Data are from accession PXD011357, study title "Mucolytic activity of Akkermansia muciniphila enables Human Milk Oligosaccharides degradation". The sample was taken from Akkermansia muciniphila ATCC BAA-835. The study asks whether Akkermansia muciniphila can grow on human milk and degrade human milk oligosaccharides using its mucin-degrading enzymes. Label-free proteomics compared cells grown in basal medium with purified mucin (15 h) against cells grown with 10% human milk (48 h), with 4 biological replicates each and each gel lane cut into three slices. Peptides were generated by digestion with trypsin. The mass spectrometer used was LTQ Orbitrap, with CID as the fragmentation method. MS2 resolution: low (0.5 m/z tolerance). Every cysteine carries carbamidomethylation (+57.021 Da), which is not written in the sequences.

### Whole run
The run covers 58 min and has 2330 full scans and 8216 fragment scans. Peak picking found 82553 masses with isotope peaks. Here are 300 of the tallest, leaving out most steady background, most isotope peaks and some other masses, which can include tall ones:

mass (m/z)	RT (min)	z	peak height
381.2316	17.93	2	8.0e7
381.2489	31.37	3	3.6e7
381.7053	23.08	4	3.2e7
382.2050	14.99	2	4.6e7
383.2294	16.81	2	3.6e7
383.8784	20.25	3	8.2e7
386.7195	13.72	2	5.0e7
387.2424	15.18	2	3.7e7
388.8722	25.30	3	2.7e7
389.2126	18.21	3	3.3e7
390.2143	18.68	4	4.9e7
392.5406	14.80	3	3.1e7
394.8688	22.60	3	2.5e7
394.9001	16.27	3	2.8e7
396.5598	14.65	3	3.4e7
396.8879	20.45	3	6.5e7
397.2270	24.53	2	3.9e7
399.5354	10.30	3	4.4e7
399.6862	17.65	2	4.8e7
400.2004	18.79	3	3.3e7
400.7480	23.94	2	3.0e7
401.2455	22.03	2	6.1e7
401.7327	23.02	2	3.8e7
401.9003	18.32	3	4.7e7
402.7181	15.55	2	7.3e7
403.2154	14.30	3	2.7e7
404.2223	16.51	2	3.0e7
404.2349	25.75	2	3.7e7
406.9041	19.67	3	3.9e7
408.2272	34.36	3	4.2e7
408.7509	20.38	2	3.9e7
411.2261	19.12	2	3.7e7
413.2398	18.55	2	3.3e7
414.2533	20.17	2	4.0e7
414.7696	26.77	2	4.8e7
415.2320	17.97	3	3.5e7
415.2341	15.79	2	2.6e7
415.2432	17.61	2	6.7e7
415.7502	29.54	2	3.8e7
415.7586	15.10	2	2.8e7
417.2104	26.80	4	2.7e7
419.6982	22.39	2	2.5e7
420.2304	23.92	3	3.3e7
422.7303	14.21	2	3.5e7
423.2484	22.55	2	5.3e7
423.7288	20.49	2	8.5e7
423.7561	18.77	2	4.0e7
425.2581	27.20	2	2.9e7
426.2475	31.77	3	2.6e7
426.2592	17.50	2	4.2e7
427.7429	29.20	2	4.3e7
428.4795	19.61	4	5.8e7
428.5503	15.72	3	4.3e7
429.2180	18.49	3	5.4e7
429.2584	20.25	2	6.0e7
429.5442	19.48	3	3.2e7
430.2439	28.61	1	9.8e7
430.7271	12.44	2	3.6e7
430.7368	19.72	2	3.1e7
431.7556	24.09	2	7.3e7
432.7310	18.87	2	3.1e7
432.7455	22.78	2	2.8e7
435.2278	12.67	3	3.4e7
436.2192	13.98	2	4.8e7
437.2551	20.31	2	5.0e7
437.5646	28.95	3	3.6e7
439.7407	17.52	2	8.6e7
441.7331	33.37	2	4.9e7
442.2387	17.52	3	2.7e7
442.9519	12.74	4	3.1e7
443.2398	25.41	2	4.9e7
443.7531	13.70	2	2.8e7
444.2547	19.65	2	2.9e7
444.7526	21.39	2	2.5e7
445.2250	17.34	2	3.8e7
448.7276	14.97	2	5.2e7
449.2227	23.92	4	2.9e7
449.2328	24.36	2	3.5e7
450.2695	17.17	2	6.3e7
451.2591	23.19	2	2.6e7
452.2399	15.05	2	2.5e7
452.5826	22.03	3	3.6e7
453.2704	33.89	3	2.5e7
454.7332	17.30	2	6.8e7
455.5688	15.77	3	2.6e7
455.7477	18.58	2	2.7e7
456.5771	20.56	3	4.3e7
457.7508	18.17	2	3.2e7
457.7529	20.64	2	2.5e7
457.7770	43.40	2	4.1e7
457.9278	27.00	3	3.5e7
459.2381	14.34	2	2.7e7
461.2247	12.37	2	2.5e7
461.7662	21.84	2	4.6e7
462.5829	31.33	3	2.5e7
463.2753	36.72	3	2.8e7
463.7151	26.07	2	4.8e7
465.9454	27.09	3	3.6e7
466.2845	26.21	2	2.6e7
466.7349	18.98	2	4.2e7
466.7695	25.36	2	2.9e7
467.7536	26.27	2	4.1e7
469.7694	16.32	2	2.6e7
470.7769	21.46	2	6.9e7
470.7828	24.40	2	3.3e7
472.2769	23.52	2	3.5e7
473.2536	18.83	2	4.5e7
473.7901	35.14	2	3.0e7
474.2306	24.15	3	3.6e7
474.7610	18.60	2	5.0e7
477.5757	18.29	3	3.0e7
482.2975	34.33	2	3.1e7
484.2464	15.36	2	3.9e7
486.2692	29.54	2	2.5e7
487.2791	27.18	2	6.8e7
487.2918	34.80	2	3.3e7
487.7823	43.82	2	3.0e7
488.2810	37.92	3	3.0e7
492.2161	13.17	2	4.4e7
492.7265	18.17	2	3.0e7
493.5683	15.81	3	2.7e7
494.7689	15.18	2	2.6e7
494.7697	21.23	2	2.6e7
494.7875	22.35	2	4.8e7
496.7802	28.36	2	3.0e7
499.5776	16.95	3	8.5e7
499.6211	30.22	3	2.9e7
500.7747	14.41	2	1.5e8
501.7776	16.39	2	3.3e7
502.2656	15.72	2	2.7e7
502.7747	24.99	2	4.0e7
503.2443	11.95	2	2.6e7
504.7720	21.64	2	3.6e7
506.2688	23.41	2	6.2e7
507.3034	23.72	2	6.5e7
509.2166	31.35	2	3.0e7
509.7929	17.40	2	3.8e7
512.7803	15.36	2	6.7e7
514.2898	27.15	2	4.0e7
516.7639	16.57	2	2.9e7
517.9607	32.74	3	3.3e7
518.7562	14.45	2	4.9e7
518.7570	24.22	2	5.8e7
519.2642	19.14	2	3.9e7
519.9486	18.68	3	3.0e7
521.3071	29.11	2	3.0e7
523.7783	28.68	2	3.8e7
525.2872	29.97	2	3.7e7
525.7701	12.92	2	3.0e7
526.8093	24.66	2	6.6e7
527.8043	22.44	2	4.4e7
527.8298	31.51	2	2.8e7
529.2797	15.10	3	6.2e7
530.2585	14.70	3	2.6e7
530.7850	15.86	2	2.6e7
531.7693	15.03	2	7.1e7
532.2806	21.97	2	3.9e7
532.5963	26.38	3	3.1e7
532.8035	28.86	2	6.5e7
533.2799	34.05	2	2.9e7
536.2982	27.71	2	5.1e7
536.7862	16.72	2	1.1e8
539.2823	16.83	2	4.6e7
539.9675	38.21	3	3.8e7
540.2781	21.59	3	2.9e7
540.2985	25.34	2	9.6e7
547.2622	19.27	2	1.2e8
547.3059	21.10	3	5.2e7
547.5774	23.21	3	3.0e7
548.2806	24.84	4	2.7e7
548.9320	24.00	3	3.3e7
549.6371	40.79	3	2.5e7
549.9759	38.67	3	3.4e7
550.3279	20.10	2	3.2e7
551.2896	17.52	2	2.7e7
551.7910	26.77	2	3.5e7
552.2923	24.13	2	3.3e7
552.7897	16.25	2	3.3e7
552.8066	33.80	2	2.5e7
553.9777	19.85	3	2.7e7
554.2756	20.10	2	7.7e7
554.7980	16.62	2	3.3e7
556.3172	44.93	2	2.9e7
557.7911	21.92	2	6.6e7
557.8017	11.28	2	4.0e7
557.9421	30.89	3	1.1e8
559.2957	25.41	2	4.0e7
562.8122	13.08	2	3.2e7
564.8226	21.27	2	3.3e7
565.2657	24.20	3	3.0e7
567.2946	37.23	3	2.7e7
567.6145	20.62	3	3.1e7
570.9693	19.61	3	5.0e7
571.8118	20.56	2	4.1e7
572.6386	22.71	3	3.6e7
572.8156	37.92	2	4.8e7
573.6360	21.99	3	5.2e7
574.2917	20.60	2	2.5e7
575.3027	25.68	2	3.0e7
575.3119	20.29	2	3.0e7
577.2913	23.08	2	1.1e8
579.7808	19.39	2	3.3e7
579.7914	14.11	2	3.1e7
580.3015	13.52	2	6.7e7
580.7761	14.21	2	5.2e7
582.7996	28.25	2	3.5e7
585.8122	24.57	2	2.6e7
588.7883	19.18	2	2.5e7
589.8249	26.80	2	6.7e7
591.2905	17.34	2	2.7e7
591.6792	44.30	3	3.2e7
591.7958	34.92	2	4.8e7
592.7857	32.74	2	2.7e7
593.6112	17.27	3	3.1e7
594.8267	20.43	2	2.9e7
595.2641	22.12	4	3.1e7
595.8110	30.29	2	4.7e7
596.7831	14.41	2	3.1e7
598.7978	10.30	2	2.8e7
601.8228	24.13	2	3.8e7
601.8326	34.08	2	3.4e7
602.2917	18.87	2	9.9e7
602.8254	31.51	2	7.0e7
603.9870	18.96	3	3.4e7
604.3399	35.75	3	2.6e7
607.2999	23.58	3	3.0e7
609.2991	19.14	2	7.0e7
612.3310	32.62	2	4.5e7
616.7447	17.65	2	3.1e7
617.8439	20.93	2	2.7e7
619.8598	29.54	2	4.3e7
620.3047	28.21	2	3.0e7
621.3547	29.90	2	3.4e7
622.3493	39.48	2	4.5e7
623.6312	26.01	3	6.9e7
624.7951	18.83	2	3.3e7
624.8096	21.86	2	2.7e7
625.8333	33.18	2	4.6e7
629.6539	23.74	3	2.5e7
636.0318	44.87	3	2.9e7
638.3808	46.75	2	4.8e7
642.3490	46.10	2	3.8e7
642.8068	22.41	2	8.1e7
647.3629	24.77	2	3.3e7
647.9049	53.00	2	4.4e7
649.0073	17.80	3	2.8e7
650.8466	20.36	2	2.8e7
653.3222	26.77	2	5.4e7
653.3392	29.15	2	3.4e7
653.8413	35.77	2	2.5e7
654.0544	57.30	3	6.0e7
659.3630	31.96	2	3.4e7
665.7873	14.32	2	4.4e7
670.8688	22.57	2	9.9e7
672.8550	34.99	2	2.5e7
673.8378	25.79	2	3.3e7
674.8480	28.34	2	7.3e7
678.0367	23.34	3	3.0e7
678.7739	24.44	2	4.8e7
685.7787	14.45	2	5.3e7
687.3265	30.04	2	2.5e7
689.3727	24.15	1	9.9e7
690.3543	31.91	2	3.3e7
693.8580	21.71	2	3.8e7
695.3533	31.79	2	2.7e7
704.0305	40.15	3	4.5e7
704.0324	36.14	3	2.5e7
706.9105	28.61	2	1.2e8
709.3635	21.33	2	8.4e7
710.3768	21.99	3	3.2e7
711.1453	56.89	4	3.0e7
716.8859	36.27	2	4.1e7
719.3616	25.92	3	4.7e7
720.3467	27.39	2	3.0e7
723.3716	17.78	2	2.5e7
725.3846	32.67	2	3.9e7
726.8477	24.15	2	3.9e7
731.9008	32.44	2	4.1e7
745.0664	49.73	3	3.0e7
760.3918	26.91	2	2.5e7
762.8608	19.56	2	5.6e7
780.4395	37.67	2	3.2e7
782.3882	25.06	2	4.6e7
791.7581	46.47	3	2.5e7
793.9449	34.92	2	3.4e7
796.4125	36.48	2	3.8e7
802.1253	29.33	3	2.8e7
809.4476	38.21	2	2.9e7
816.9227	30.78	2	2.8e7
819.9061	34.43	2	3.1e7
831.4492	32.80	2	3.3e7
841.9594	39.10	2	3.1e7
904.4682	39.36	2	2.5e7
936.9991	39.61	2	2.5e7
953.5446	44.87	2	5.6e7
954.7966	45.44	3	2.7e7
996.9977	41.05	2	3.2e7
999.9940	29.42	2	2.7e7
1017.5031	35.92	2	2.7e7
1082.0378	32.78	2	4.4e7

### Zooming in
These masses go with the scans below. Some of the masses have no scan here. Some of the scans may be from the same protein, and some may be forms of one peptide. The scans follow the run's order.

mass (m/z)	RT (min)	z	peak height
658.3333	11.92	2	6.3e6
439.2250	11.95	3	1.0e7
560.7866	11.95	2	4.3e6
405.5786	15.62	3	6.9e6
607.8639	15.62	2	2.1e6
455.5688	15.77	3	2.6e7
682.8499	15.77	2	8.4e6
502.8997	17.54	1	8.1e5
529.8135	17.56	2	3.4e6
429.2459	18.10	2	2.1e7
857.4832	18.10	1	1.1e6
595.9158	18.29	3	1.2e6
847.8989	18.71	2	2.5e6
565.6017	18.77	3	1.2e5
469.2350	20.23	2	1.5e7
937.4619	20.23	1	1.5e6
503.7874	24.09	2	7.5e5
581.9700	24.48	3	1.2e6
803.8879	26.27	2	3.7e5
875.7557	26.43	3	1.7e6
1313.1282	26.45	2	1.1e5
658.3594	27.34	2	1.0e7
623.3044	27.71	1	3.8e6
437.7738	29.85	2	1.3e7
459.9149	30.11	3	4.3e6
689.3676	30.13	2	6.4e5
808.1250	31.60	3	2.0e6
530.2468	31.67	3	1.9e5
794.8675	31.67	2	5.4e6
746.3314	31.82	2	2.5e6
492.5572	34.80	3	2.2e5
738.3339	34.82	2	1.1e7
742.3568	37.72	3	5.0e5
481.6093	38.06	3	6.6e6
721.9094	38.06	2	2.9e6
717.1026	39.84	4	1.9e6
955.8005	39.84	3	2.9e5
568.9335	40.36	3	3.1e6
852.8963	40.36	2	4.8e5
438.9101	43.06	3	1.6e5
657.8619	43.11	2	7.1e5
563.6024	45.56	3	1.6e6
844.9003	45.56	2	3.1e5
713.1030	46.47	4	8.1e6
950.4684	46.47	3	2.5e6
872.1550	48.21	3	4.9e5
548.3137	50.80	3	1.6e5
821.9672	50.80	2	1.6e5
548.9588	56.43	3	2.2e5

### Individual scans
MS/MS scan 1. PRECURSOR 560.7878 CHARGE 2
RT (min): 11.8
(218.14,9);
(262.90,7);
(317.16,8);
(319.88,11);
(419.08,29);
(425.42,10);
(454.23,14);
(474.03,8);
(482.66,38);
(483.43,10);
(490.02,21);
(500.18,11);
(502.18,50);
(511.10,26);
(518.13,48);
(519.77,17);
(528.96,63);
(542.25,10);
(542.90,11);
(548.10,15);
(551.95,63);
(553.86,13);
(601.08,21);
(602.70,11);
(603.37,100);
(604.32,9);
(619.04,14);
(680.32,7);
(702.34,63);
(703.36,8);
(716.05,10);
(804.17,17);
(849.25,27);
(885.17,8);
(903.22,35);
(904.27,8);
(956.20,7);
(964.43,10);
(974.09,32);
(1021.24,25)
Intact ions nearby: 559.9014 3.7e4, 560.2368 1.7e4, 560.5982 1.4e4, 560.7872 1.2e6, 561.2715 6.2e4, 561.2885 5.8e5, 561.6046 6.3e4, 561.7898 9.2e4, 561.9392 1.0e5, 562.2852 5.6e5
Likeliest peptide: VGDM[+15.9949]VTGQVAK [99%]
Protein: 30S ribosomal protein S1 (Amuc_0247, B2UME1)
What each peak is:
y(2)+ 218.14
y(3)+ 317.16
b(4)+ 419.08
y(8)++ 425.42
y(9)++ 482.66
a(5)+ 490.02
b(5)-H2O+ 500.18
y(5)+ 502.18
y(10)++ 511.10
b(5)+ 518.13
p-H2O++ 551.95
b(6)-H2O+ 601.08
y(6)+ 603.37
y(6)+ 13C 604.32
b(6)+ 619.04
y(7)+ 702.34
y(7)+ 13C 703.36
b(8)+ 804.17
y(8)+ 849.25
b(9)-H2O+ 885.17
b(9)+ 903.22
b(9)+ 13C 904.27
b(10)-H2O+ 956.20
y(9)+ 964.43
b(10)+ 974.09
y(10)+ 1021.24

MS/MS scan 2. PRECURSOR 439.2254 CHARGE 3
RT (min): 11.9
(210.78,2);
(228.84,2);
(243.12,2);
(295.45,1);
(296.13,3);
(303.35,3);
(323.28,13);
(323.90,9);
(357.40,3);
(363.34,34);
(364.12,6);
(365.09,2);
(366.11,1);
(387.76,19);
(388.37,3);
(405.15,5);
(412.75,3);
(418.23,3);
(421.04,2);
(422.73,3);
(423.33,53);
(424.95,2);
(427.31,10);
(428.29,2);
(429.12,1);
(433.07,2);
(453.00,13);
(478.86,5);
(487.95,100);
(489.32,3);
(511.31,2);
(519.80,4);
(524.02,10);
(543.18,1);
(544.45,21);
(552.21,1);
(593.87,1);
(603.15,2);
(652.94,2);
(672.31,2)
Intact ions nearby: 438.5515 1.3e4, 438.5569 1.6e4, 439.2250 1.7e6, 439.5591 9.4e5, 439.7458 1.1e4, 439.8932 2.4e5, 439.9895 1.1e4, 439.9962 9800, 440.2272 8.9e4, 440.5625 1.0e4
Likeliest peptide: EVIEAERADQR [99%]
Protein: 30S ribosomal protein S1 (Amuc_0247, B2UME1)
What each peak is:
y(2)+ 303.35
y(5)++ 323.28
y(9)+++ 363.34
y(6)++ 387.76
y(3)+ 418.23
y(7)++ 423.33
y(8)++ 487.95
y(4)+ 489.32
y(9)++ 544.45

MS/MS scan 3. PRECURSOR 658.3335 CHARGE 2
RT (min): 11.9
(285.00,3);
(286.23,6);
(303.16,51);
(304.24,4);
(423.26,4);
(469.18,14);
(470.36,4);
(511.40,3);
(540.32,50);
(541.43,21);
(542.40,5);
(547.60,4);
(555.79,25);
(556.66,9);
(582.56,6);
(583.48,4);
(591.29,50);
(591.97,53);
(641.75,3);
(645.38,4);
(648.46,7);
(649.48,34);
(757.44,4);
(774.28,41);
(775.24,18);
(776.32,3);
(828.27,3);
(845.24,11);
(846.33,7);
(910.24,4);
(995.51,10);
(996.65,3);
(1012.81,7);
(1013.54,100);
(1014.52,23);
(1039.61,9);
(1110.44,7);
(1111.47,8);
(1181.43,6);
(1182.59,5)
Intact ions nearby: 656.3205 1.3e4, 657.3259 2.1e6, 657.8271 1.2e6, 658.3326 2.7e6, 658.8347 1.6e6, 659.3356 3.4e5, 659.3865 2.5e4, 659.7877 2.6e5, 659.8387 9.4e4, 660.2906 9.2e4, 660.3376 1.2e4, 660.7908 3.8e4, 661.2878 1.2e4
Likeliest peptide: EVIEAERADQR [90%]
Protein: 30S ribosomal protein S1 (Amuc_0247, B2UME1)
What each peak is:
y(2)-H2O+ 285.00
y(2)-NH3+ 286.23
y(2)+ 303.16
y(7)++ 423.26
y(5)+ 645.38
p-H2O++ 649.48
y(6)-NH3+ 757.44
y(6)+ 774.28
y(6)+ 13C 775.24
y(7)-NH3+ 828.27
y(7)+ 845.24
y(7)+ 13C 846.33
b(9)-H2O+ 995.51
b(9)-H2O+ 13C 996.65
b(9)+ 1013.54
b(9)+ 13C 1014.52

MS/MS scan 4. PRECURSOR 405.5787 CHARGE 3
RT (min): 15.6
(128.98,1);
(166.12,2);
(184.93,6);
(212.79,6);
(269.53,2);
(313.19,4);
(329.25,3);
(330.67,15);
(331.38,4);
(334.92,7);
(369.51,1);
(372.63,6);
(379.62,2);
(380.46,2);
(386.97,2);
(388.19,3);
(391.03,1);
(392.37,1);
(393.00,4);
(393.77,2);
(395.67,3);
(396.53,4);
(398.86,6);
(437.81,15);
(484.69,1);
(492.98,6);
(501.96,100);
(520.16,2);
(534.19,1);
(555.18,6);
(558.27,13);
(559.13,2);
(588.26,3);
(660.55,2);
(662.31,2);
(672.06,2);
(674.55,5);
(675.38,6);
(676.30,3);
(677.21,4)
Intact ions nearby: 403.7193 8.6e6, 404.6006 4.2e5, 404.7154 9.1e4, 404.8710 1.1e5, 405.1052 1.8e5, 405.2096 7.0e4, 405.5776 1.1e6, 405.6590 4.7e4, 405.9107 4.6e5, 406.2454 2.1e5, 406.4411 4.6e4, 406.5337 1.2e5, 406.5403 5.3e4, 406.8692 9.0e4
Likeliest peptide: VIKVDSIERR [99%]
Protein: 30S ribosomal protein S1 (Amuc_0247, B2UME1)
What each peak is:
y(5)++ 330.67
y(6)++ 388.19
y(7)++ 437.81
y(8)++ 501.96
y(9)++ 558.27

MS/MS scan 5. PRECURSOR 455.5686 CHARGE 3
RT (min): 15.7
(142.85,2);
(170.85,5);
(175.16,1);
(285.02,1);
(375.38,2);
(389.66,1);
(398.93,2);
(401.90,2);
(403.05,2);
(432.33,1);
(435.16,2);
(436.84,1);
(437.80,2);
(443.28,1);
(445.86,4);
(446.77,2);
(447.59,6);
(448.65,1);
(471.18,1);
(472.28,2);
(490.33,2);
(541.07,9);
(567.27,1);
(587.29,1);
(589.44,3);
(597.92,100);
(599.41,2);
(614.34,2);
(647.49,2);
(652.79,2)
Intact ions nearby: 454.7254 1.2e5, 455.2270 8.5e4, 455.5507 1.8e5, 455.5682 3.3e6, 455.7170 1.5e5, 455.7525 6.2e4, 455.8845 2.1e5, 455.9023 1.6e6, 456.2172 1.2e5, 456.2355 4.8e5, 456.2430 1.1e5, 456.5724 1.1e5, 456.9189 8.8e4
Likeliest peptide: AVNYDTEQLRR [98%]
Protein: 30S ribosomal protein S1 (Amuc_0247, B2UME1)
What each peak is:
y(9)+++ 398.93
y(8)++ 541.07
y(9)++ 597.92

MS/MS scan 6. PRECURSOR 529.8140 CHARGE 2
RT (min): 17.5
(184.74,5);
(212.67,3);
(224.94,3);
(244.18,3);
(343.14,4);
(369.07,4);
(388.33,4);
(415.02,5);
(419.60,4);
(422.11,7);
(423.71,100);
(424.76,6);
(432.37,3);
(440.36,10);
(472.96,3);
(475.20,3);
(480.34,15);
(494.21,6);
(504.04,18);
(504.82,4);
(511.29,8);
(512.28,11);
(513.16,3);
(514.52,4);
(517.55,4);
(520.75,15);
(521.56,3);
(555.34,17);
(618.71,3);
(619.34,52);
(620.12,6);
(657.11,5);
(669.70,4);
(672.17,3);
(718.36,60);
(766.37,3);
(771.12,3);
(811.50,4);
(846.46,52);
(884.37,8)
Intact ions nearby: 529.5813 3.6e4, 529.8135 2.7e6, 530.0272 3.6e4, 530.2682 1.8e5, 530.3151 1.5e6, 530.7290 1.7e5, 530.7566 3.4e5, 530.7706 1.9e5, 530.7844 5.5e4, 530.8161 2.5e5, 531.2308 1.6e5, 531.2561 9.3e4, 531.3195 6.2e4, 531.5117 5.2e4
Likeliest peptide: VIKVDSIER [99%]
Protein: 30S ribosomal protein S1 (Amuc_0247, B2UME1)
What each peak is:
y(7)++ 423.71
b(4)+ 440.36
y(8)++ 480.34
p-H2O++ 520.75
b(5)+ 555.34
y(5)+ 619.34
y(6)+ 718.36
y(7)+ 846.46
b(8)+ 884.37

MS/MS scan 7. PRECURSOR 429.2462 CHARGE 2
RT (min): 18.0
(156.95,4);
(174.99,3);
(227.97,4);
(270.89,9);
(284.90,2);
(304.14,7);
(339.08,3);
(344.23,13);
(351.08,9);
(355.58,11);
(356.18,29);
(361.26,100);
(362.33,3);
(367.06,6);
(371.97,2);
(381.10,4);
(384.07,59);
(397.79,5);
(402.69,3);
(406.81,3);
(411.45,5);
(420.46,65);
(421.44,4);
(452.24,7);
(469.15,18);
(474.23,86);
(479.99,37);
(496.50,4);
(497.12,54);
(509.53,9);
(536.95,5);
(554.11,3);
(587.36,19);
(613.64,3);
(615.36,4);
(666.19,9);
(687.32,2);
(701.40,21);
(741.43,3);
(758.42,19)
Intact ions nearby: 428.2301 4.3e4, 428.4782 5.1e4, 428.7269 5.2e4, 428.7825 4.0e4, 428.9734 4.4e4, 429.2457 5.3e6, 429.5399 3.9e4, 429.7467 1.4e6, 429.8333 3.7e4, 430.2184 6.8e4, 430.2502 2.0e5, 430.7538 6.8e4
Likeliest peptide: VGNLIGER [99%]
Protein: Large ribosomal subunit protein uL18 (rplR, B2UQM6)
What each peak is:
y(1)+ 174.99
y(2)+ 304.14
y(3)-NH3+ 344.23
y(6)++ 351.08
a(4)+ 356.18
y(3)+ 361.26
y(3)+ 13C 362.33
b(4)+ 384.07
p-H2O++ 420.46
y(4)+ 474.23
y(5)+ 587.36
y(6)+ 701.40
y(7)-NH3+ 741.43
y(7)+ 758.42

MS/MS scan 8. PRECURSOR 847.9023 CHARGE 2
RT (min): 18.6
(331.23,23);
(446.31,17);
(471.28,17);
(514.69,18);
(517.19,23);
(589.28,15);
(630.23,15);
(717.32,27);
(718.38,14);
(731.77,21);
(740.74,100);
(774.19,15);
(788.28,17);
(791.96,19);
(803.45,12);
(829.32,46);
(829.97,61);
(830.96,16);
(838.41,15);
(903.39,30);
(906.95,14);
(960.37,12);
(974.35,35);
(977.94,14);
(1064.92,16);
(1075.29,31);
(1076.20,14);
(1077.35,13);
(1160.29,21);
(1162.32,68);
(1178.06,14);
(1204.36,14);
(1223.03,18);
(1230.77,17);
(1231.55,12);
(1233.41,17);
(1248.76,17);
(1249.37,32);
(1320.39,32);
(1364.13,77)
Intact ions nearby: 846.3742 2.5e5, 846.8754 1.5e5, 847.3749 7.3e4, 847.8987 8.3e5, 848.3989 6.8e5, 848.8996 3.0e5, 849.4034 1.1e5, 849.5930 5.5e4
Likeliest peptide: TICSASTADASIADPSK [99%]
Protein: Large ribosomal subunit protein uL18 (rplR, B2UQM6)
What each peak is:
y(3)+ 331.23
y(4)+ 446.31
y(5)+ 517.19
y(6)+ 630.23
y(7)+ 717.32
y(7)+ 13C 718.38
y(15)++ 740.74
b(8)-H2O+ 774.19
y(8)+ 788.28
b(8)+ 791.96
y(9)+ 903.39
b(10)-H2O+ 960.37
y(10)+ 974.35
y(11)+ 1075.29
y(11)+ 13C 1076.20
b(12)-H2O+ 1160.29
y(12)+ 1162.32
y(13)+ 1233.41
b(13)+ 1249.37
y(14)+ 1320.39

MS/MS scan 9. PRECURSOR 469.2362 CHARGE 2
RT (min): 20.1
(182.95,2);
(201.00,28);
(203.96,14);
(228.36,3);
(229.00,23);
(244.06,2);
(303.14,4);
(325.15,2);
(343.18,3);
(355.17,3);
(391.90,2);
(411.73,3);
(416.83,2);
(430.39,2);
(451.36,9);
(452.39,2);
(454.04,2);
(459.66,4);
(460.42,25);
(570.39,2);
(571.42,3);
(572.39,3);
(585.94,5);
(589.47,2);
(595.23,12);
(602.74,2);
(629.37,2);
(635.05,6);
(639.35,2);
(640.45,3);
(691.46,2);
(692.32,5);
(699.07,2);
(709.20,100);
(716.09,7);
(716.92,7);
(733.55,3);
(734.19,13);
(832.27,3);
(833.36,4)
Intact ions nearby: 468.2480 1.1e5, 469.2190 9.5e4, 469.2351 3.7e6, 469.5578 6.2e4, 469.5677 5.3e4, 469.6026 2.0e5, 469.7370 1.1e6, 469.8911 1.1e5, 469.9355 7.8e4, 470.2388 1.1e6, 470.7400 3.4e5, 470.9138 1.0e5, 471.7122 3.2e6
Likeliest peptide: DLNEYVGK [99%]
Protein: 30S ribosomal protein S1 (Amuc_0247, B2UME1)
What each peak is:
a(2)+ 201.00
y(2)+ 203.96
b(2)+ 229.00
y(3)+ 303.14
b(3)+ 343.18
y(6)++ 355.17
y(7)++ 411.73
b(4)-H2O+ 454.04
p-H2O++ 460.42
y(5)+ 595.23
b(5)+ 635.05
y(6)+ 709.20
b(6)+ 734.19

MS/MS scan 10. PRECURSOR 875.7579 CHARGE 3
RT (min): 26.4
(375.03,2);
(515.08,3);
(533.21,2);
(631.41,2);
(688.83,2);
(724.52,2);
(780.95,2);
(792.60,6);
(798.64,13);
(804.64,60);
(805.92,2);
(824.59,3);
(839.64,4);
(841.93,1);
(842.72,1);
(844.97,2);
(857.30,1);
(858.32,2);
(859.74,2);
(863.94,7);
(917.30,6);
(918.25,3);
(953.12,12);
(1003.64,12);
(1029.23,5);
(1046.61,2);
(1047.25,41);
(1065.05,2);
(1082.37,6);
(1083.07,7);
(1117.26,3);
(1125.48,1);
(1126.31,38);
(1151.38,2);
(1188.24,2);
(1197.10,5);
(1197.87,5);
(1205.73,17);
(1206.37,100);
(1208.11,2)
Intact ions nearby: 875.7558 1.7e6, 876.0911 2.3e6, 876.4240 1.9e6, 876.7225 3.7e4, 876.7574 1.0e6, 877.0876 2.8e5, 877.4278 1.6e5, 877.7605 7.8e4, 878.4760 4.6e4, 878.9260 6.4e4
Likeliest peptide: TICSASTADASIADPSKLANCATATK [99%]
Protein: Large ribosomal subunit protein uL18 (rplR, B2UQM6)
What each peak is:
y(12)++ 631.41
b(8)+ 792.60
y(24)-H2O+++ 798.64
y(24)+++ 804.64
y(16)++ 824.59
y(19)++ 953.12
y(20)++ 1003.64
y(21)++ 1047.25
y(23)-H2O++ 1117.26
y(23)++ 1126.31
y(24)-H2O++ 1197.10
y(24)++ 1206.37

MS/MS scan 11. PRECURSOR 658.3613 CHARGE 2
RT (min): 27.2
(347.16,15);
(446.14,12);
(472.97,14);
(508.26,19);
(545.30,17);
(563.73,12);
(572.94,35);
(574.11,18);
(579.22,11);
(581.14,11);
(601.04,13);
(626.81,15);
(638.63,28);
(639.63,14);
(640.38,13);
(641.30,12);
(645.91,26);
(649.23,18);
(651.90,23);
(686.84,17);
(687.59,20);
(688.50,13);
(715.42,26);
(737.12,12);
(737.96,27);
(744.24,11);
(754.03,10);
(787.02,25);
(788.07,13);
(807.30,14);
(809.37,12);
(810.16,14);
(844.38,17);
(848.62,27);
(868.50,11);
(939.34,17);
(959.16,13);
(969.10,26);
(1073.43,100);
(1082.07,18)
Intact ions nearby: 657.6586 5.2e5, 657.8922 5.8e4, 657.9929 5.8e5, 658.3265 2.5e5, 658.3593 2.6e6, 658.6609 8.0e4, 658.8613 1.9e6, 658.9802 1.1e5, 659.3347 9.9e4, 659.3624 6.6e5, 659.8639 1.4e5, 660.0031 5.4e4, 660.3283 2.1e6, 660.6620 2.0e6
Likeliest peptide: LENDEGIVVLSK [99%]
Protein: 30S ribosomal protein S1 (Amuc_0247, B2UME1)
What each peak is:
y(3)+ 347.16
y(4)+ 446.14
y(5)+ 545.30
b(5)+ 601.04
p-H2O++ 649.23
y(7)+ 715.42
y(8)+ 844.38
y(10)+ 1073.43

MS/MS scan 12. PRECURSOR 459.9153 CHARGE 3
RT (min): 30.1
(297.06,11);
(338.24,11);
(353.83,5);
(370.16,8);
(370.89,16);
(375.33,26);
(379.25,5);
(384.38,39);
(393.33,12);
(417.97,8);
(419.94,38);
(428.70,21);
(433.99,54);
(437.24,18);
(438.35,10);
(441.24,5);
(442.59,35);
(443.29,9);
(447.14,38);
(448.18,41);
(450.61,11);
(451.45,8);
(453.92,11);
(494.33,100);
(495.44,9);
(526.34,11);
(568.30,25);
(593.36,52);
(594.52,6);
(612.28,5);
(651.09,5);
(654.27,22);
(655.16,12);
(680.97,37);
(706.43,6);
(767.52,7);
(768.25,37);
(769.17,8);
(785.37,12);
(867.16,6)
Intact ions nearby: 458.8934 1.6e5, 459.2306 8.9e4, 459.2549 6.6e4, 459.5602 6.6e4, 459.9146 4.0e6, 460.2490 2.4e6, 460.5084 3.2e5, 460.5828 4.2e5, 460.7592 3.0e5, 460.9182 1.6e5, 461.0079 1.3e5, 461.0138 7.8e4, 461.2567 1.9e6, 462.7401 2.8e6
Likeliest peptide: QNWDKIVGVYR [99%]
Protein: 30S ribosomal protein S1 (Amuc_0247, B2UME1)
What each peak is:
y(5)++ 297.06
y(2)+ 338.24
y(6)++ 353.83
y(9)+++ 379.25
b(6)-H2O++ 384.38
b(6)++ 393.33
y(7)++ 417.97
y(3)+ 437.24
b(7)++ 442.59
p-H2O+++ 453.92
y(4)+ 494.33
y(4)+ 13C 495.44
y(9)++ 568.30
y(5)+ 593.36
y(5)+ 13C 594.52
b(5)-H2O+ 654.27
b(5)-H2O+ 13C 655.16
y(6)+ 706.43
b(6)+ 785.37

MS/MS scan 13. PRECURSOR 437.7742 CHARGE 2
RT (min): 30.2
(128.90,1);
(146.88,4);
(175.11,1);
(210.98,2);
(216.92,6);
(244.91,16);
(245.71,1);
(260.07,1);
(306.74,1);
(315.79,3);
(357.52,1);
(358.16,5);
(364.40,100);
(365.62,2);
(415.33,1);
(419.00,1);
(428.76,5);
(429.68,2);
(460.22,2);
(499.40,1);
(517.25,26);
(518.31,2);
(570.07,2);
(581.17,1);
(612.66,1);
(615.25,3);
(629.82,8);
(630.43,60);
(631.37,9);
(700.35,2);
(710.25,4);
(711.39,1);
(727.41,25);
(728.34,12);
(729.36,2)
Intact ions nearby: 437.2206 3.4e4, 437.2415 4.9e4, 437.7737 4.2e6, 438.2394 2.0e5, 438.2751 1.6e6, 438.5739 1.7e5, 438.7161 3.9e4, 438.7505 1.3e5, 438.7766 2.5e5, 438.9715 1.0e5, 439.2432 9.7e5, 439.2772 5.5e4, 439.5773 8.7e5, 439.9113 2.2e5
Likeliest peptide: FPIGTVIK [99%]
Protein: 30S ribosomal protein S1 (Amuc_0247, B2UME1)
What each peak is:
y(1)+ 146.88
a(2)+ 216.92
b(2)+ 244.91
y(2)+ 260.07
y(6)++ 315.79
b(3)+ 358.16
y(7)++ 364.40
p-H2O++ 428.76
y(5)+ 517.25
y(5)+ 13C 518.31
b(6)+ 615.25
y(6)+ 630.43
y(6)+ 13C 631.37
a(7)+ 700.35
b(7)-H2O+ 710.25
b(7)-H2O+ 13C 711.39
y(7)+ 727.41

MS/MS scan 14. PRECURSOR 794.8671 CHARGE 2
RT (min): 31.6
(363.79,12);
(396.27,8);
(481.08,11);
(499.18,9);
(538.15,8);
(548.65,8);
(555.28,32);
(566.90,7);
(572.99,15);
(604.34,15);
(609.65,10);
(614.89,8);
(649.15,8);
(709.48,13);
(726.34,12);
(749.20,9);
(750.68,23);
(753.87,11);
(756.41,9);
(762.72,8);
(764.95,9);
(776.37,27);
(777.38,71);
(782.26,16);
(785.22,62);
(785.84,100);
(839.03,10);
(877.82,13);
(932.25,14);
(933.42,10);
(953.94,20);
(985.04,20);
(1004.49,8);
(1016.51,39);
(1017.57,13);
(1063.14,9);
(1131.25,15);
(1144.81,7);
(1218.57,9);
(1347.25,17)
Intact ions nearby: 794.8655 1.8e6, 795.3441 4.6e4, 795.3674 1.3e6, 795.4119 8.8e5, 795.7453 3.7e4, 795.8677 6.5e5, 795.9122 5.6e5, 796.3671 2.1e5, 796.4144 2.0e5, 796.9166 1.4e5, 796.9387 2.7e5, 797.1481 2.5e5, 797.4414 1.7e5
Likeliest peptide: QLESDPWESINDR [90%]
Protein: 30S ribosomal protein S1 (Amuc_0247, B2UME1)
What each peak is:
b(5)+ 572.99
y(10)++ 609.65
p-H2O++ 785.84
b(7)-NH3+ 839.03
b(8)+ 985.04
y(8)+ 1016.51
y(8)+ 13C 1017.57
y(9)+ 1131.25
y(11)+ 1347.25

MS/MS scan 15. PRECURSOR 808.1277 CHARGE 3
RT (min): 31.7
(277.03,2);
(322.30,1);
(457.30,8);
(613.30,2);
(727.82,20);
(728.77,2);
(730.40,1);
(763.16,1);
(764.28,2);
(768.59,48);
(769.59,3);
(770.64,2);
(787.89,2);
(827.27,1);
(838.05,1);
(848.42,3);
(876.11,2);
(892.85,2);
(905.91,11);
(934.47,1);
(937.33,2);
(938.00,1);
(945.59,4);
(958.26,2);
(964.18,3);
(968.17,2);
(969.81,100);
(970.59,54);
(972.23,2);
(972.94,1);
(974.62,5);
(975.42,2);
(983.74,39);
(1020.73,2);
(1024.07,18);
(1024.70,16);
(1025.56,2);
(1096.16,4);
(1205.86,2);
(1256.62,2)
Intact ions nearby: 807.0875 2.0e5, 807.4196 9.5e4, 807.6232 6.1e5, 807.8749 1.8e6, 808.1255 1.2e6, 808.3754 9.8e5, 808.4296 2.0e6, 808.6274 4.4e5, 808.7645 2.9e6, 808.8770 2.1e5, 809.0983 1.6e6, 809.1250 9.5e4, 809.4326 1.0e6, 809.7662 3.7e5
Likeliest peptide: unknown

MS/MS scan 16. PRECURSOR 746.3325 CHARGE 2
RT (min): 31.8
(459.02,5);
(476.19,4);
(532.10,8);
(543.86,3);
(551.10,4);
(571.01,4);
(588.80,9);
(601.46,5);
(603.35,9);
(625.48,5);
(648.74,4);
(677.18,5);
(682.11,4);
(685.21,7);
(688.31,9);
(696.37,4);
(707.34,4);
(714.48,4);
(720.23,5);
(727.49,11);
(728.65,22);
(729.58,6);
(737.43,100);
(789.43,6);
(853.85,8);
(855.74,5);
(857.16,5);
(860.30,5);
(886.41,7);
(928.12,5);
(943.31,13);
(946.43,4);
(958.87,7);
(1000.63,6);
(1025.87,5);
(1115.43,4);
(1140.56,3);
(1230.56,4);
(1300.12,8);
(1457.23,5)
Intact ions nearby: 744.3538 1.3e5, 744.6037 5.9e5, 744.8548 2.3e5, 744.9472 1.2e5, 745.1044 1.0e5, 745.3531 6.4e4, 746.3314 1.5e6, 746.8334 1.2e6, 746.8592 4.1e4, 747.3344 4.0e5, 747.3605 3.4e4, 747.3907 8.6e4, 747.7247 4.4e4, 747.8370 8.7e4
Likeliest peptide: QM[+15.9949]TDNPWADIER [99%]
Protein: 30S ribosomal protein S1 (Amuc_0247, B2UME1)
What each peak is:
y(5)+ 603.35
b(6)-H2O+ 685.21
p-H2O++ 737.43
y(6)+ 789.43
y(7)+ 886.41
b(8)-NH3+ 943.31
y(8)+ 1000.63
y(9)+ 1115.43

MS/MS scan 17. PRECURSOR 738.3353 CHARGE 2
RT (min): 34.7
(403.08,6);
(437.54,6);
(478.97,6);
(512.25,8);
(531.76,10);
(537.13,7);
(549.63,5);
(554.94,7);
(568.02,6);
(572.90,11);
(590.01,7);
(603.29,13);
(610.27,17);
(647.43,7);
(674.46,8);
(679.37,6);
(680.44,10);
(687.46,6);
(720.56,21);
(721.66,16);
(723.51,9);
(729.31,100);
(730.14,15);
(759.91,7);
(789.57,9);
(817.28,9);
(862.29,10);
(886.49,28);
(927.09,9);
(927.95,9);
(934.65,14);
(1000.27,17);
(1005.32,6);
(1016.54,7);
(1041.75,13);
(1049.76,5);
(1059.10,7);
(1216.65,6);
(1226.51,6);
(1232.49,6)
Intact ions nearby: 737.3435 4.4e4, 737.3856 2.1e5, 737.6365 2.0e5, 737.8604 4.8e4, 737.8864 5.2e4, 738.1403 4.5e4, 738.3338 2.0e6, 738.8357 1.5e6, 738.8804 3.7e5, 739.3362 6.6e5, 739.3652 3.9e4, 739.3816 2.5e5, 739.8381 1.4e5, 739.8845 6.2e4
Against scan 16, this peptide measures about 15.99 Da lighter. Shared peaks include scan 16's y(5)+, y(6)+, y(7)+ and y(8)+.
Likeliest peptide: QMTDNPWADIER [99%]
Protein: 30S ribosomal protein S1 (Amuc_0247, B2UME1)
What each peak is:
b(5)+ 590.01
y(5)+ 603.29
y(11)++ 674.46
b(6)+ 687.46
p-H2O++ 729.31
y(6)+ 789.57
y(7)+ 886.49
y(8)+ 1000.27
y(10)+ 1216.65

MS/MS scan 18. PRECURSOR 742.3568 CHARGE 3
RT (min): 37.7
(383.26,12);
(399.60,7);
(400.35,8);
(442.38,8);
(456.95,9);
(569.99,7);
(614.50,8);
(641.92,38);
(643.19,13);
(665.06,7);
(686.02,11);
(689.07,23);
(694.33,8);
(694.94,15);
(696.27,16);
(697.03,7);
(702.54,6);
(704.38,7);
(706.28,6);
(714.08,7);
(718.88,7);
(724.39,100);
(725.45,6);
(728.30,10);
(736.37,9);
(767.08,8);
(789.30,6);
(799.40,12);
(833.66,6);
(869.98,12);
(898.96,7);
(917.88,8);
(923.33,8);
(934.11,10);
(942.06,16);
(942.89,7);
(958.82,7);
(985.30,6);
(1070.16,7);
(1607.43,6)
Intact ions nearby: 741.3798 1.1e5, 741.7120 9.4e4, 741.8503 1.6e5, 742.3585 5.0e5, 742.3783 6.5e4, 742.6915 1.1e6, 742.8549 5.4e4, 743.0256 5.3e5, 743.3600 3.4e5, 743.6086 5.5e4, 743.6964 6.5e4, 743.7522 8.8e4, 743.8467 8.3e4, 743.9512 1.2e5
Likeliest peptide: unknown

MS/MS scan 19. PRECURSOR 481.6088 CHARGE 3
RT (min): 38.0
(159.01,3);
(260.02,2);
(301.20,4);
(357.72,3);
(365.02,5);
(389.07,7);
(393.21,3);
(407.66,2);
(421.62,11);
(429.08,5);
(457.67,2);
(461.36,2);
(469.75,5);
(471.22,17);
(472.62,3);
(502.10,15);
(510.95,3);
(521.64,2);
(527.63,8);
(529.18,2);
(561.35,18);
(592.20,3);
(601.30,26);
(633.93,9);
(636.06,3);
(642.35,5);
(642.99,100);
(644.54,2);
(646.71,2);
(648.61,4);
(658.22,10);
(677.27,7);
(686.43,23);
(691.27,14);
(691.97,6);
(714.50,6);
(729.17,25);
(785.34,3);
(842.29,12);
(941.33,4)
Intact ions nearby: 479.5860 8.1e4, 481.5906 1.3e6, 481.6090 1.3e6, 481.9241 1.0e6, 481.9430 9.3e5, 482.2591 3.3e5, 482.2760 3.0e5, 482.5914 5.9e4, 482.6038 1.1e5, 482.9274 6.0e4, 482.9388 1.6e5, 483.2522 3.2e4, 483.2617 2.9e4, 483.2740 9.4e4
Likeliest peptide: KGDEVEAIVLEIK [99%]
Protein: 30S ribosomal protein S1 (Amuc_0247, B2UME1)
What each peak is:
y(2)+ 260.02
y(6)++ 357.72
b(7)++ 365.02
y(3)+ 389.07
y(7)++ 393.21
b(8)++ 421.62
y(8)++ 457.67
b(9)++ 471.22
y(4)+ 502.10
b(10)++ 527.63
b(5)+ 529.18
b(11)++ 592.20
y(5)+ 601.30
b(6)+ 658.22
b(7)+ 729.17
y(7)+ 785.34
b(8)+ 842.29
b(9)+ 941.33

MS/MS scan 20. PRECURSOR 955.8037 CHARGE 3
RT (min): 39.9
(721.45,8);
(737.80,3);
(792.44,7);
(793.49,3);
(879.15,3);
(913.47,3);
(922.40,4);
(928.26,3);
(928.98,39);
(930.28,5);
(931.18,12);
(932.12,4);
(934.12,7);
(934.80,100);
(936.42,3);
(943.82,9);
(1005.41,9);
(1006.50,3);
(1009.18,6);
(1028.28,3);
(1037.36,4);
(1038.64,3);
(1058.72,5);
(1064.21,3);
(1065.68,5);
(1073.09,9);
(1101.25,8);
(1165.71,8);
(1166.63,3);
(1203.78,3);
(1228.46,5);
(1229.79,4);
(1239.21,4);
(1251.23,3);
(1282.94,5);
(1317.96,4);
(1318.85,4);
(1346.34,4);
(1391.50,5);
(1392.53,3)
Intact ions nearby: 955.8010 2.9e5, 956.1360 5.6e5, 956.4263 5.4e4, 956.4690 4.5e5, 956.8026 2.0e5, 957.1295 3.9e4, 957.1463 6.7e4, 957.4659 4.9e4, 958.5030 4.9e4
Likeliest peptide: ETASFEALRPSSDM[+15.9949]VGLEHAFNLATR [99%]
Protein: 30S ribosomal protein S1 (Amuc_0247, B2UME1)
What each peak is:
y(6)+ 721.45
y(13)++ 737.80
y(7)+ 792.44
y(7)+ 13C 793.49
y(17)++ 931.18
b(9)+ 1005.41
b(9)+ 13C 1006.50
y(18)++ 1009.18
y(19)++ 1065.68
b(20)++ 1073.09
y(20)++ 1101.25
y(21)++ 1165.71
y(22)++ 1239.21
b(25)++ 1346.34
b(13)+ 1391.50
b(13)+ 13C 1392.53

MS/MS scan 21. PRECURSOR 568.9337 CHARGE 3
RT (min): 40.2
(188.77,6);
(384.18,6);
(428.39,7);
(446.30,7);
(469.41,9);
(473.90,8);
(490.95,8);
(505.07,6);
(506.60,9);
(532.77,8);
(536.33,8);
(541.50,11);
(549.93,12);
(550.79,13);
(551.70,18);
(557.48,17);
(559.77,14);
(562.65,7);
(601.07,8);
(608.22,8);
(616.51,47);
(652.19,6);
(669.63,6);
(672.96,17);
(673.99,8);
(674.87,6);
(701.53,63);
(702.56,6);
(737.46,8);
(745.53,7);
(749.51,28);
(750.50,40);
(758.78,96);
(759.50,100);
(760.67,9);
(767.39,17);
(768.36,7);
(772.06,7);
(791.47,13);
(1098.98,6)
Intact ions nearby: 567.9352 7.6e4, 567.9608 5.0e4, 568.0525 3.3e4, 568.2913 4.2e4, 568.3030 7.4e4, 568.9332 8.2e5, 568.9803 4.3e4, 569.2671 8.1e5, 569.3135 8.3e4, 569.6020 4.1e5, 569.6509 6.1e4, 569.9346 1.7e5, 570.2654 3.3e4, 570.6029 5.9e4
Likeliest peptide: GMDGLLHITDM[+15.9949]SWGR [99%]
Protein: 30S ribosomal protein S1 (Amuc_0247, B2UME1)
What each peak is:
y(6)++ 384.18
a(5)+ 446.30
y(4)+ 505.07
y(13)+++ 506.60
y(14)+++ 549.93
y(9)-H2O++ 550.79
y(9)++ 559.77
b(11)++ 601.07
y(10)++ 616.51
y(5)+ 652.19
y(11)++ 672.96
y(12)++ 701.53
b(13)++ 737.46
y(13)++ 758.78
y(6)+ 767.39
y(6)+ 13C 768.36

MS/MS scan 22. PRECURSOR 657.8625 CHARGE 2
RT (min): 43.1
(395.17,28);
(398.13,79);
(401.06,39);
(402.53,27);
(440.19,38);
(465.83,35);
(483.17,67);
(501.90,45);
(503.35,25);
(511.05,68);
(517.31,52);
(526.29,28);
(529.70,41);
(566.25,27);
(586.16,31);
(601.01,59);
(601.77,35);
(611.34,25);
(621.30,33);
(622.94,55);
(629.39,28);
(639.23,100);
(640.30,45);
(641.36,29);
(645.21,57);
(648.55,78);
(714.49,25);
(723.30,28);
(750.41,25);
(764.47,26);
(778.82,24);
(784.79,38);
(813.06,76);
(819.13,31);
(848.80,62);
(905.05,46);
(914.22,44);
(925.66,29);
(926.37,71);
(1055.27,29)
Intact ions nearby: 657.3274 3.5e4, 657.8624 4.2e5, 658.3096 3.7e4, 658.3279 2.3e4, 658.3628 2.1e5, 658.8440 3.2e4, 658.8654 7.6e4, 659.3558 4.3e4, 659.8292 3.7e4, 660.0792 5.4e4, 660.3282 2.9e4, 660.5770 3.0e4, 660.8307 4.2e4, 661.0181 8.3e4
Against scan 19, the neutral mass is about 128.09 Da lighter. Shared peaks include scan 19's y(4)+. Shifted by that mass: scan 19's b(5)+ to 401.06 (b(4)+ here), b(9)+ to 813.06 (b(8)+ here).
Likeliest peptide: GDEVEAIVLEIK [99%]
Protein: 30S ribosomal protein S1 (Amuc_0247, B2UME1)
What each peak is:
b(4)+ 401.06
y(4)+ 501.90
b(6)+ or y(5)+ 601.01
y(11)++ 629.39
p-H2O++ 648.55
b(8)+ 813.06
y(8)+ 914.22
b(9)+ 926.37
b(10)+ 1055.27

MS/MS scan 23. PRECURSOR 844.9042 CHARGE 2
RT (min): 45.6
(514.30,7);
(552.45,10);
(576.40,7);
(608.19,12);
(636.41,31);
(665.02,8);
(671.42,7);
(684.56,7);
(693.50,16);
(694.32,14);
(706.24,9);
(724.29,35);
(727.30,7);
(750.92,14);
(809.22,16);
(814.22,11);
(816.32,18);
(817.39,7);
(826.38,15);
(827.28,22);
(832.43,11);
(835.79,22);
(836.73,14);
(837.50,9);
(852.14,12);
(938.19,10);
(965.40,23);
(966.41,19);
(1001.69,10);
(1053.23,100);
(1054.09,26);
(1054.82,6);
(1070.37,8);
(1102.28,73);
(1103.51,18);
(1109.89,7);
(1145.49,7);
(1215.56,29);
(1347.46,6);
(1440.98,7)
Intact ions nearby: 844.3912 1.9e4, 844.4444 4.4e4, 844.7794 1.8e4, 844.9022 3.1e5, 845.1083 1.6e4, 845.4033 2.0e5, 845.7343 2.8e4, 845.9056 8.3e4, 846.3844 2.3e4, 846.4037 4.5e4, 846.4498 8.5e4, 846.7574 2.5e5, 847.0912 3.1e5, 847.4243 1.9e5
Against scan 21, this peptide measures about 15.99 Da lighter. Moved by the same mass, divided by the ion's charge: scan 21's y(10)++ to 608.19, y(11)++ to 665.02, y(12)++ to 693.50.
Likeliest peptide: GMDGLLHITDMSWGR [99%]
Protein: 30S ribosomal protein S1 (Amuc_0247, B2UME1)
What each peak is:
y(10)++ 608.19
b(12)++ or y(5)+ 636.41
y(11)++ 665.02
y(12)++ 693.50
b(7)-H2O+ 706.24
b(7)+ 724.29
y(6)+ or y(13)++ 750.92
a(8)+ 809.22
y(14)++ 816.32
p-H2O++ 835.79
y(7)+ 852.14
b(9)+ 938.19
y(8)+ 965.40
b(10)+ 1053.23
b(10)+ 13C 1054.09
y(9)+ 1102.28
y(10)+ 1215.56

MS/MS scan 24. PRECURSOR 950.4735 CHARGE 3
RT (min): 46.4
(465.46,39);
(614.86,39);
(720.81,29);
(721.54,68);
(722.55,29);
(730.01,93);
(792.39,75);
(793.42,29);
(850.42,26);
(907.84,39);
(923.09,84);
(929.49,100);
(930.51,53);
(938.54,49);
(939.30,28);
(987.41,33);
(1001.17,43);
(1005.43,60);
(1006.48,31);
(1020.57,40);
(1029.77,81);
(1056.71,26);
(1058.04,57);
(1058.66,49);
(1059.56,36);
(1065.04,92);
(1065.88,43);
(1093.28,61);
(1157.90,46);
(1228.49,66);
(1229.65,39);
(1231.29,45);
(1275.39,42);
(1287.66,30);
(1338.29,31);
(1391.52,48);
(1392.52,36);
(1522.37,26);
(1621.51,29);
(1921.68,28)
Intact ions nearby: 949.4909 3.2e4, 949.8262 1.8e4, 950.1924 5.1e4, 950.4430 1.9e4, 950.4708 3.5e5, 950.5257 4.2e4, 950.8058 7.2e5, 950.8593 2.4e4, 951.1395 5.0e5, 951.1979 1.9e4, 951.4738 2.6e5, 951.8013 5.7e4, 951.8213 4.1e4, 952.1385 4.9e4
Relative to scan 20, the neutral mass is about 15.99 Da lighter. The peaks in common include scan 20's b(9)+, b(13)+, y(6)+ and y(7)+. Moved by the same mass, divided by the ion's charge: that scan's b(20)++ to 1065.04, b(25)++ to 1338.29, y(13)++ to 730.01, y(17)++ to 923.09, y(18)++ to 1001.17.
Likeliest peptide: ETASFEALRPSSDMVGLEHAFNLATR [99%]
Protein: 30S ribosomal protein S1 (Amuc_0247, B2UME1)
What each peak is:
y(8)++ 465.46
y(11)++ 614.86
y(13)-H2O++ 720.81
y(6)+ 721.54
y(6)+ 13C 722.55
y(13)++ 730.01
y(7)+ 792.39
y(7)+ 13C 793.42
y(23)+++ 850.42
y(25)+++ 907.84
y(17)++ 923.09
y(8)+ 929.49
y(8)+ 13C 930.51
b(9)-H2O+ 987.41
y(18)++ 1001.17
b(9)+ 1005.43
b(9)+ 13C 1006.48
b(19)-H2O++ 1020.57
b(19)++ 1029.77
y(19)++ 1058.04
y(9)+ 1058.66
y(9)+ 13C 1059.56
b(20)++ 1065.04
y(20)++ 1093.28
y(21)++ 1157.90
y(11)+ 1228.49
y(11)+ 13C 1229.65
y(22)++ 1231.29
b(24)++ 1287.66
b(25)++ 1338.29
b(13)+ 1391.52
b(13)+ 13C 1392.52
b(14)+ 1522.37
b(15)+ 1621.51

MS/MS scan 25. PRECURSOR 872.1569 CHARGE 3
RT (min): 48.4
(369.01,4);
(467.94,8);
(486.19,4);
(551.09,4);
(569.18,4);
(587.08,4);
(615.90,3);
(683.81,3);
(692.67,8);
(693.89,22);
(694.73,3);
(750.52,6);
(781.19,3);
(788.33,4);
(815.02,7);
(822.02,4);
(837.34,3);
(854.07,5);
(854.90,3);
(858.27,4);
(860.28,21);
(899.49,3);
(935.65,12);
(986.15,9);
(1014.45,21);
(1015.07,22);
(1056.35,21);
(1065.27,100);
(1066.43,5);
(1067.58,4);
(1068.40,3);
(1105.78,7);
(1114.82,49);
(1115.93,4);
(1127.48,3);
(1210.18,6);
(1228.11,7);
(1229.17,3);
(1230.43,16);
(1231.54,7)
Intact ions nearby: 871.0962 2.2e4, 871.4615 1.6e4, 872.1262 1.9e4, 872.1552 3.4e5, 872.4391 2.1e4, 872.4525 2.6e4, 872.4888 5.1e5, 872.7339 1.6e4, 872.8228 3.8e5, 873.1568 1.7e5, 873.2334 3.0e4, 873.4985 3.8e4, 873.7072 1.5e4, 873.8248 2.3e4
Likeliest peptide: EGSIVTGTIQEIRPQVVLVDIGYK [99%]
Protein: 30S ribosomal protein S1 (Amuc_0247, B2UME1)
What each peak is:
b(4)-H2O+ 369.01
b(5)-H2O+ 467.94
b(5)+ 486.19
b(6)-H2O+ 569.18
b(6)+ 587.08
b(13)++ 692.67
y(12)++ 693.89
y(13)++ 750.52
y(14)++ 815.02
b(9)+ 858.27
y(16)++ 935.65
b(10)+ or y(17)++ 986.15
y(18)++ 1015.07
y(19)-NH3++ or y(19)-H2O++ 1056.35
y(19)++ 1065.27
y(20)++ 1114.82
y(11)+ 1230.43
y(11)+ 13C 1231.54

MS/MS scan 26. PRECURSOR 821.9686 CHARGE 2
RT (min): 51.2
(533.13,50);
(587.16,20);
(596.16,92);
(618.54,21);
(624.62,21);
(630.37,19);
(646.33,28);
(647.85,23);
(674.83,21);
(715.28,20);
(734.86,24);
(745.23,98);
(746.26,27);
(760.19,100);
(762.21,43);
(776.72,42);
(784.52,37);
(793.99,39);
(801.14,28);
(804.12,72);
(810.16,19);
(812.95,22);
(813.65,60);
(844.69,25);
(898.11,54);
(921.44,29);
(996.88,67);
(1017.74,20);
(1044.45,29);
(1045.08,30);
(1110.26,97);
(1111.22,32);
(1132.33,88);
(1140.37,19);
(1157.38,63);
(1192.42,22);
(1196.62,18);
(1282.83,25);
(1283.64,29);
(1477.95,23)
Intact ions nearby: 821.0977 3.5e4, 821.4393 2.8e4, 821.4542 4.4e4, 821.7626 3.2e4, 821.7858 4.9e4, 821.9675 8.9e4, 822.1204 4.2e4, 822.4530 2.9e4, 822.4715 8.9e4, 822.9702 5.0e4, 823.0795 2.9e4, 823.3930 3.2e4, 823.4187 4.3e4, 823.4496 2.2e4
Likeliest peptide: LDQEIEAVVLSISVK [90%]
Protein: 30S ribosomal protein S1 (Amuc_0247, B2UME1)
What each peak is:
y(5)+ 533.13
y(6)+ 646.33
y(7)+ 745.23
y(7)+ 13C 746.26
p-H2O++ 812.95
p-NH3++ 813.65
b(8)+ 898.11
y(10)+ 1044.45
b(10)+ 1110.26
b(10)+ 13C 1111.22
y(11)+ 1157.38

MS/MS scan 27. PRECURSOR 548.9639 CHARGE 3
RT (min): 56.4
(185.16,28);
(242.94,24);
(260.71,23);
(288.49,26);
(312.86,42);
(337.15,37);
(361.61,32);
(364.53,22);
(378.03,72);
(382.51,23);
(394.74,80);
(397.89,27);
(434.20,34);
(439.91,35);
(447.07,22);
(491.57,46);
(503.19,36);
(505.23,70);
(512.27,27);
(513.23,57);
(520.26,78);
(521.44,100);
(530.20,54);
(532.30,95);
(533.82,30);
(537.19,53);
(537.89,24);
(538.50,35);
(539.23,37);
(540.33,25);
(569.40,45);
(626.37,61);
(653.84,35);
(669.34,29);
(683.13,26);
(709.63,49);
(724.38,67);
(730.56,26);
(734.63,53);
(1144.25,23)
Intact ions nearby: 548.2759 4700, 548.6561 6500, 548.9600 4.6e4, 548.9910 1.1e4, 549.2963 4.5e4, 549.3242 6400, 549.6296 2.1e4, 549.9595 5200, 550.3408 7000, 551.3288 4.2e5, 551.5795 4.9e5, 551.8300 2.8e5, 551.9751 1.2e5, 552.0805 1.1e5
Likeliest peptide: no reliable match

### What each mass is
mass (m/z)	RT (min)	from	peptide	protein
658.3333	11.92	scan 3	EVIEAERADQR	30S ribosomal protein S1 (B2UME1)
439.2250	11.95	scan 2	EVIEAERADQR	30S ribosomal protein S1 (B2UME1)
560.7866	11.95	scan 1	VGDM[+15.9949]VTGQVAK	30S ribosomal protein S1 (B2UME1)
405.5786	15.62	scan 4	VIKVDSIERR	30S ribosomal protein S1 (B2UME1)
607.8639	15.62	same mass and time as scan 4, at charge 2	VIKVDSIERR	30S ribosomal protein S1 (B2UME1)
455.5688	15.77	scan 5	AVNYDTEQLRR	30S ribosomal protein S1 (B2UME1)
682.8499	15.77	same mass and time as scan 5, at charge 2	AVNYDTEQLRR	30S ribosomal protein S1 (B2UME1)
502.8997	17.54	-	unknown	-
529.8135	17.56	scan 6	VIKVDSIER	30S ribosomal protein S1 (B2UME1)
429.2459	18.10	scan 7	VGNLIGER	rplR
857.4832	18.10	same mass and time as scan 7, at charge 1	VGNLIGER	rplR
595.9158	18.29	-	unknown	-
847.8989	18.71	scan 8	TICSASTADASIADPSK	rplR
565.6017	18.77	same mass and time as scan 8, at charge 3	TICSASTADASIADPSK	rplR
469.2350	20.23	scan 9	DLNEYVGK	30S ribosomal protein S1 (B2UME1)
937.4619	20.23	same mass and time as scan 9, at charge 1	DLNEYVGK	30S ribosomal protein S1 (B2UME1)
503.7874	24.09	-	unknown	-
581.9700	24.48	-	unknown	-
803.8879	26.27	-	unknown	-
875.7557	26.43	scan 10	TICSASTADASIADPSKLANCATATK	rplR
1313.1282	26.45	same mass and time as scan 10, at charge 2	TICSASTADASIADPSKLANCATATK	rplR
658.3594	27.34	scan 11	LENDEGIVVLSK	30S ribosomal protein S1 (B2UME1)
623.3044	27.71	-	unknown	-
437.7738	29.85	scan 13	FPIGTVIK	30S ribosomal protein S1 (B2UME1)
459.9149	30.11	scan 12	QNWDKIVGVYR	30S ribosomal protein S1 (B2UME1)
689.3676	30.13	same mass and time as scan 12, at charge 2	QNWDKIVGVYR	30S ribosomal protein S1 (B2UME1)
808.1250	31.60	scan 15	unknown	-
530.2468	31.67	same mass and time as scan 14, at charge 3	QLESDPWESINDR	30S ribosomal protein S1 (B2UME1)
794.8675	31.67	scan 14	QLESDPWESINDR	30S ribosomal protein S1 (B2UME1)
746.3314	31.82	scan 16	QM[+15.9949]TDNPWADIER	30S ribosomal protein S1 (B2UME1)
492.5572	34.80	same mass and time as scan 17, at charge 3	QMTDNPWADIER	30S ribosomal protein S1 (B2UME1)
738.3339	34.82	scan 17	QMTDNPWADIER	30S ribosomal protein S1 (B2UME1)
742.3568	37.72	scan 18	unknown	-
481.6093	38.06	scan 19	KGDEVEAIVLEIK	30S ribosomal protein S1 (B2UME1)
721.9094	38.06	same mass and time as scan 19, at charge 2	KGDEVEAIVLEIK	30S ribosomal protein S1 (B2UME1)
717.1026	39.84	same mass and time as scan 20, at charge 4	ETASFEALRPSSDM[+15.9949]VGLEHAFNLATR	30S ribosomal protein S1 (B2UME1)
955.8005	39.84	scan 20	ETASFEALRPSSDM[+15.9949]VGLEHAFNLATR	30S ribosomal protein S1 (B2UME1)
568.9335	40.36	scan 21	GMDGLLHITDM[+15.9949]SWGR	30S ribosomal protein S1 (B2UME1)
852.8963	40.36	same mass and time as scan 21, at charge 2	GMDGLLHITDM[+15.9949]SWGR	30S ribosomal protein S1 (B2UME1)
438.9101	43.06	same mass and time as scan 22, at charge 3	GDEVEAIVLEIK	30S ribosomal protein S1 (B2UME1)
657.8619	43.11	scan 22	GDEVEAIVLEIK	30S ribosomal protein S1 (B2UME1)
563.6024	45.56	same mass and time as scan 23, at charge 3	GMDGLLHITDMSWGR	30S ribosomal protein S1 (B2UME1)
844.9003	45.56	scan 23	GMDGLLHITDMSWGR	30S ribosomal protein S1 (B2UME1)
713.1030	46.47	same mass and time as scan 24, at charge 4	ETASFEALRPSSDMVGLEHAFNLATR	30S ribosomal protein S1 (B2UME1)
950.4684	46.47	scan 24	ETASFEALRPSSDMVGLEHAFNLATR	30S ribosomal protein S1 (B2UME1)
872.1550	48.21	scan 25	EGSIVTGTIQEIRPQVVLVDIGYK	30S ribosomal protein S1 (B2UME1)
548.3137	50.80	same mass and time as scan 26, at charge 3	LDQEIEAVVLSISVK	30S ribosomal protein S1 (B2UME1)
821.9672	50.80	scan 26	LDQEIEAVVLSISVK	30S ribosomal protein S1 (B2UME1)
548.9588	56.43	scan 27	unknown	-

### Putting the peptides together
- Scans 1, 2, 3, 4, 5, 6, 9, 11, 12, 13, 14, 16, 17, 19, 20, 21, 22, 23, 24, 25 and 26: 17 peptides of 30S ribosomal protein S1 (Amuc_0247, B2UME1). These scans cover residues 19-42, 70-81, 88-98, 137-144, 166-176, 207-221, 255-266, 318-332, 355-362, 405-417, 429-441, 444-454, 499-508 and 515-551 of its 562 residues.
- Scans 7, 8 and 10: 3 peptides of Large ribosomal subunit protein uL18 (rplR, B2UQM6). These scans cover residues 51-84 of its 120 residues.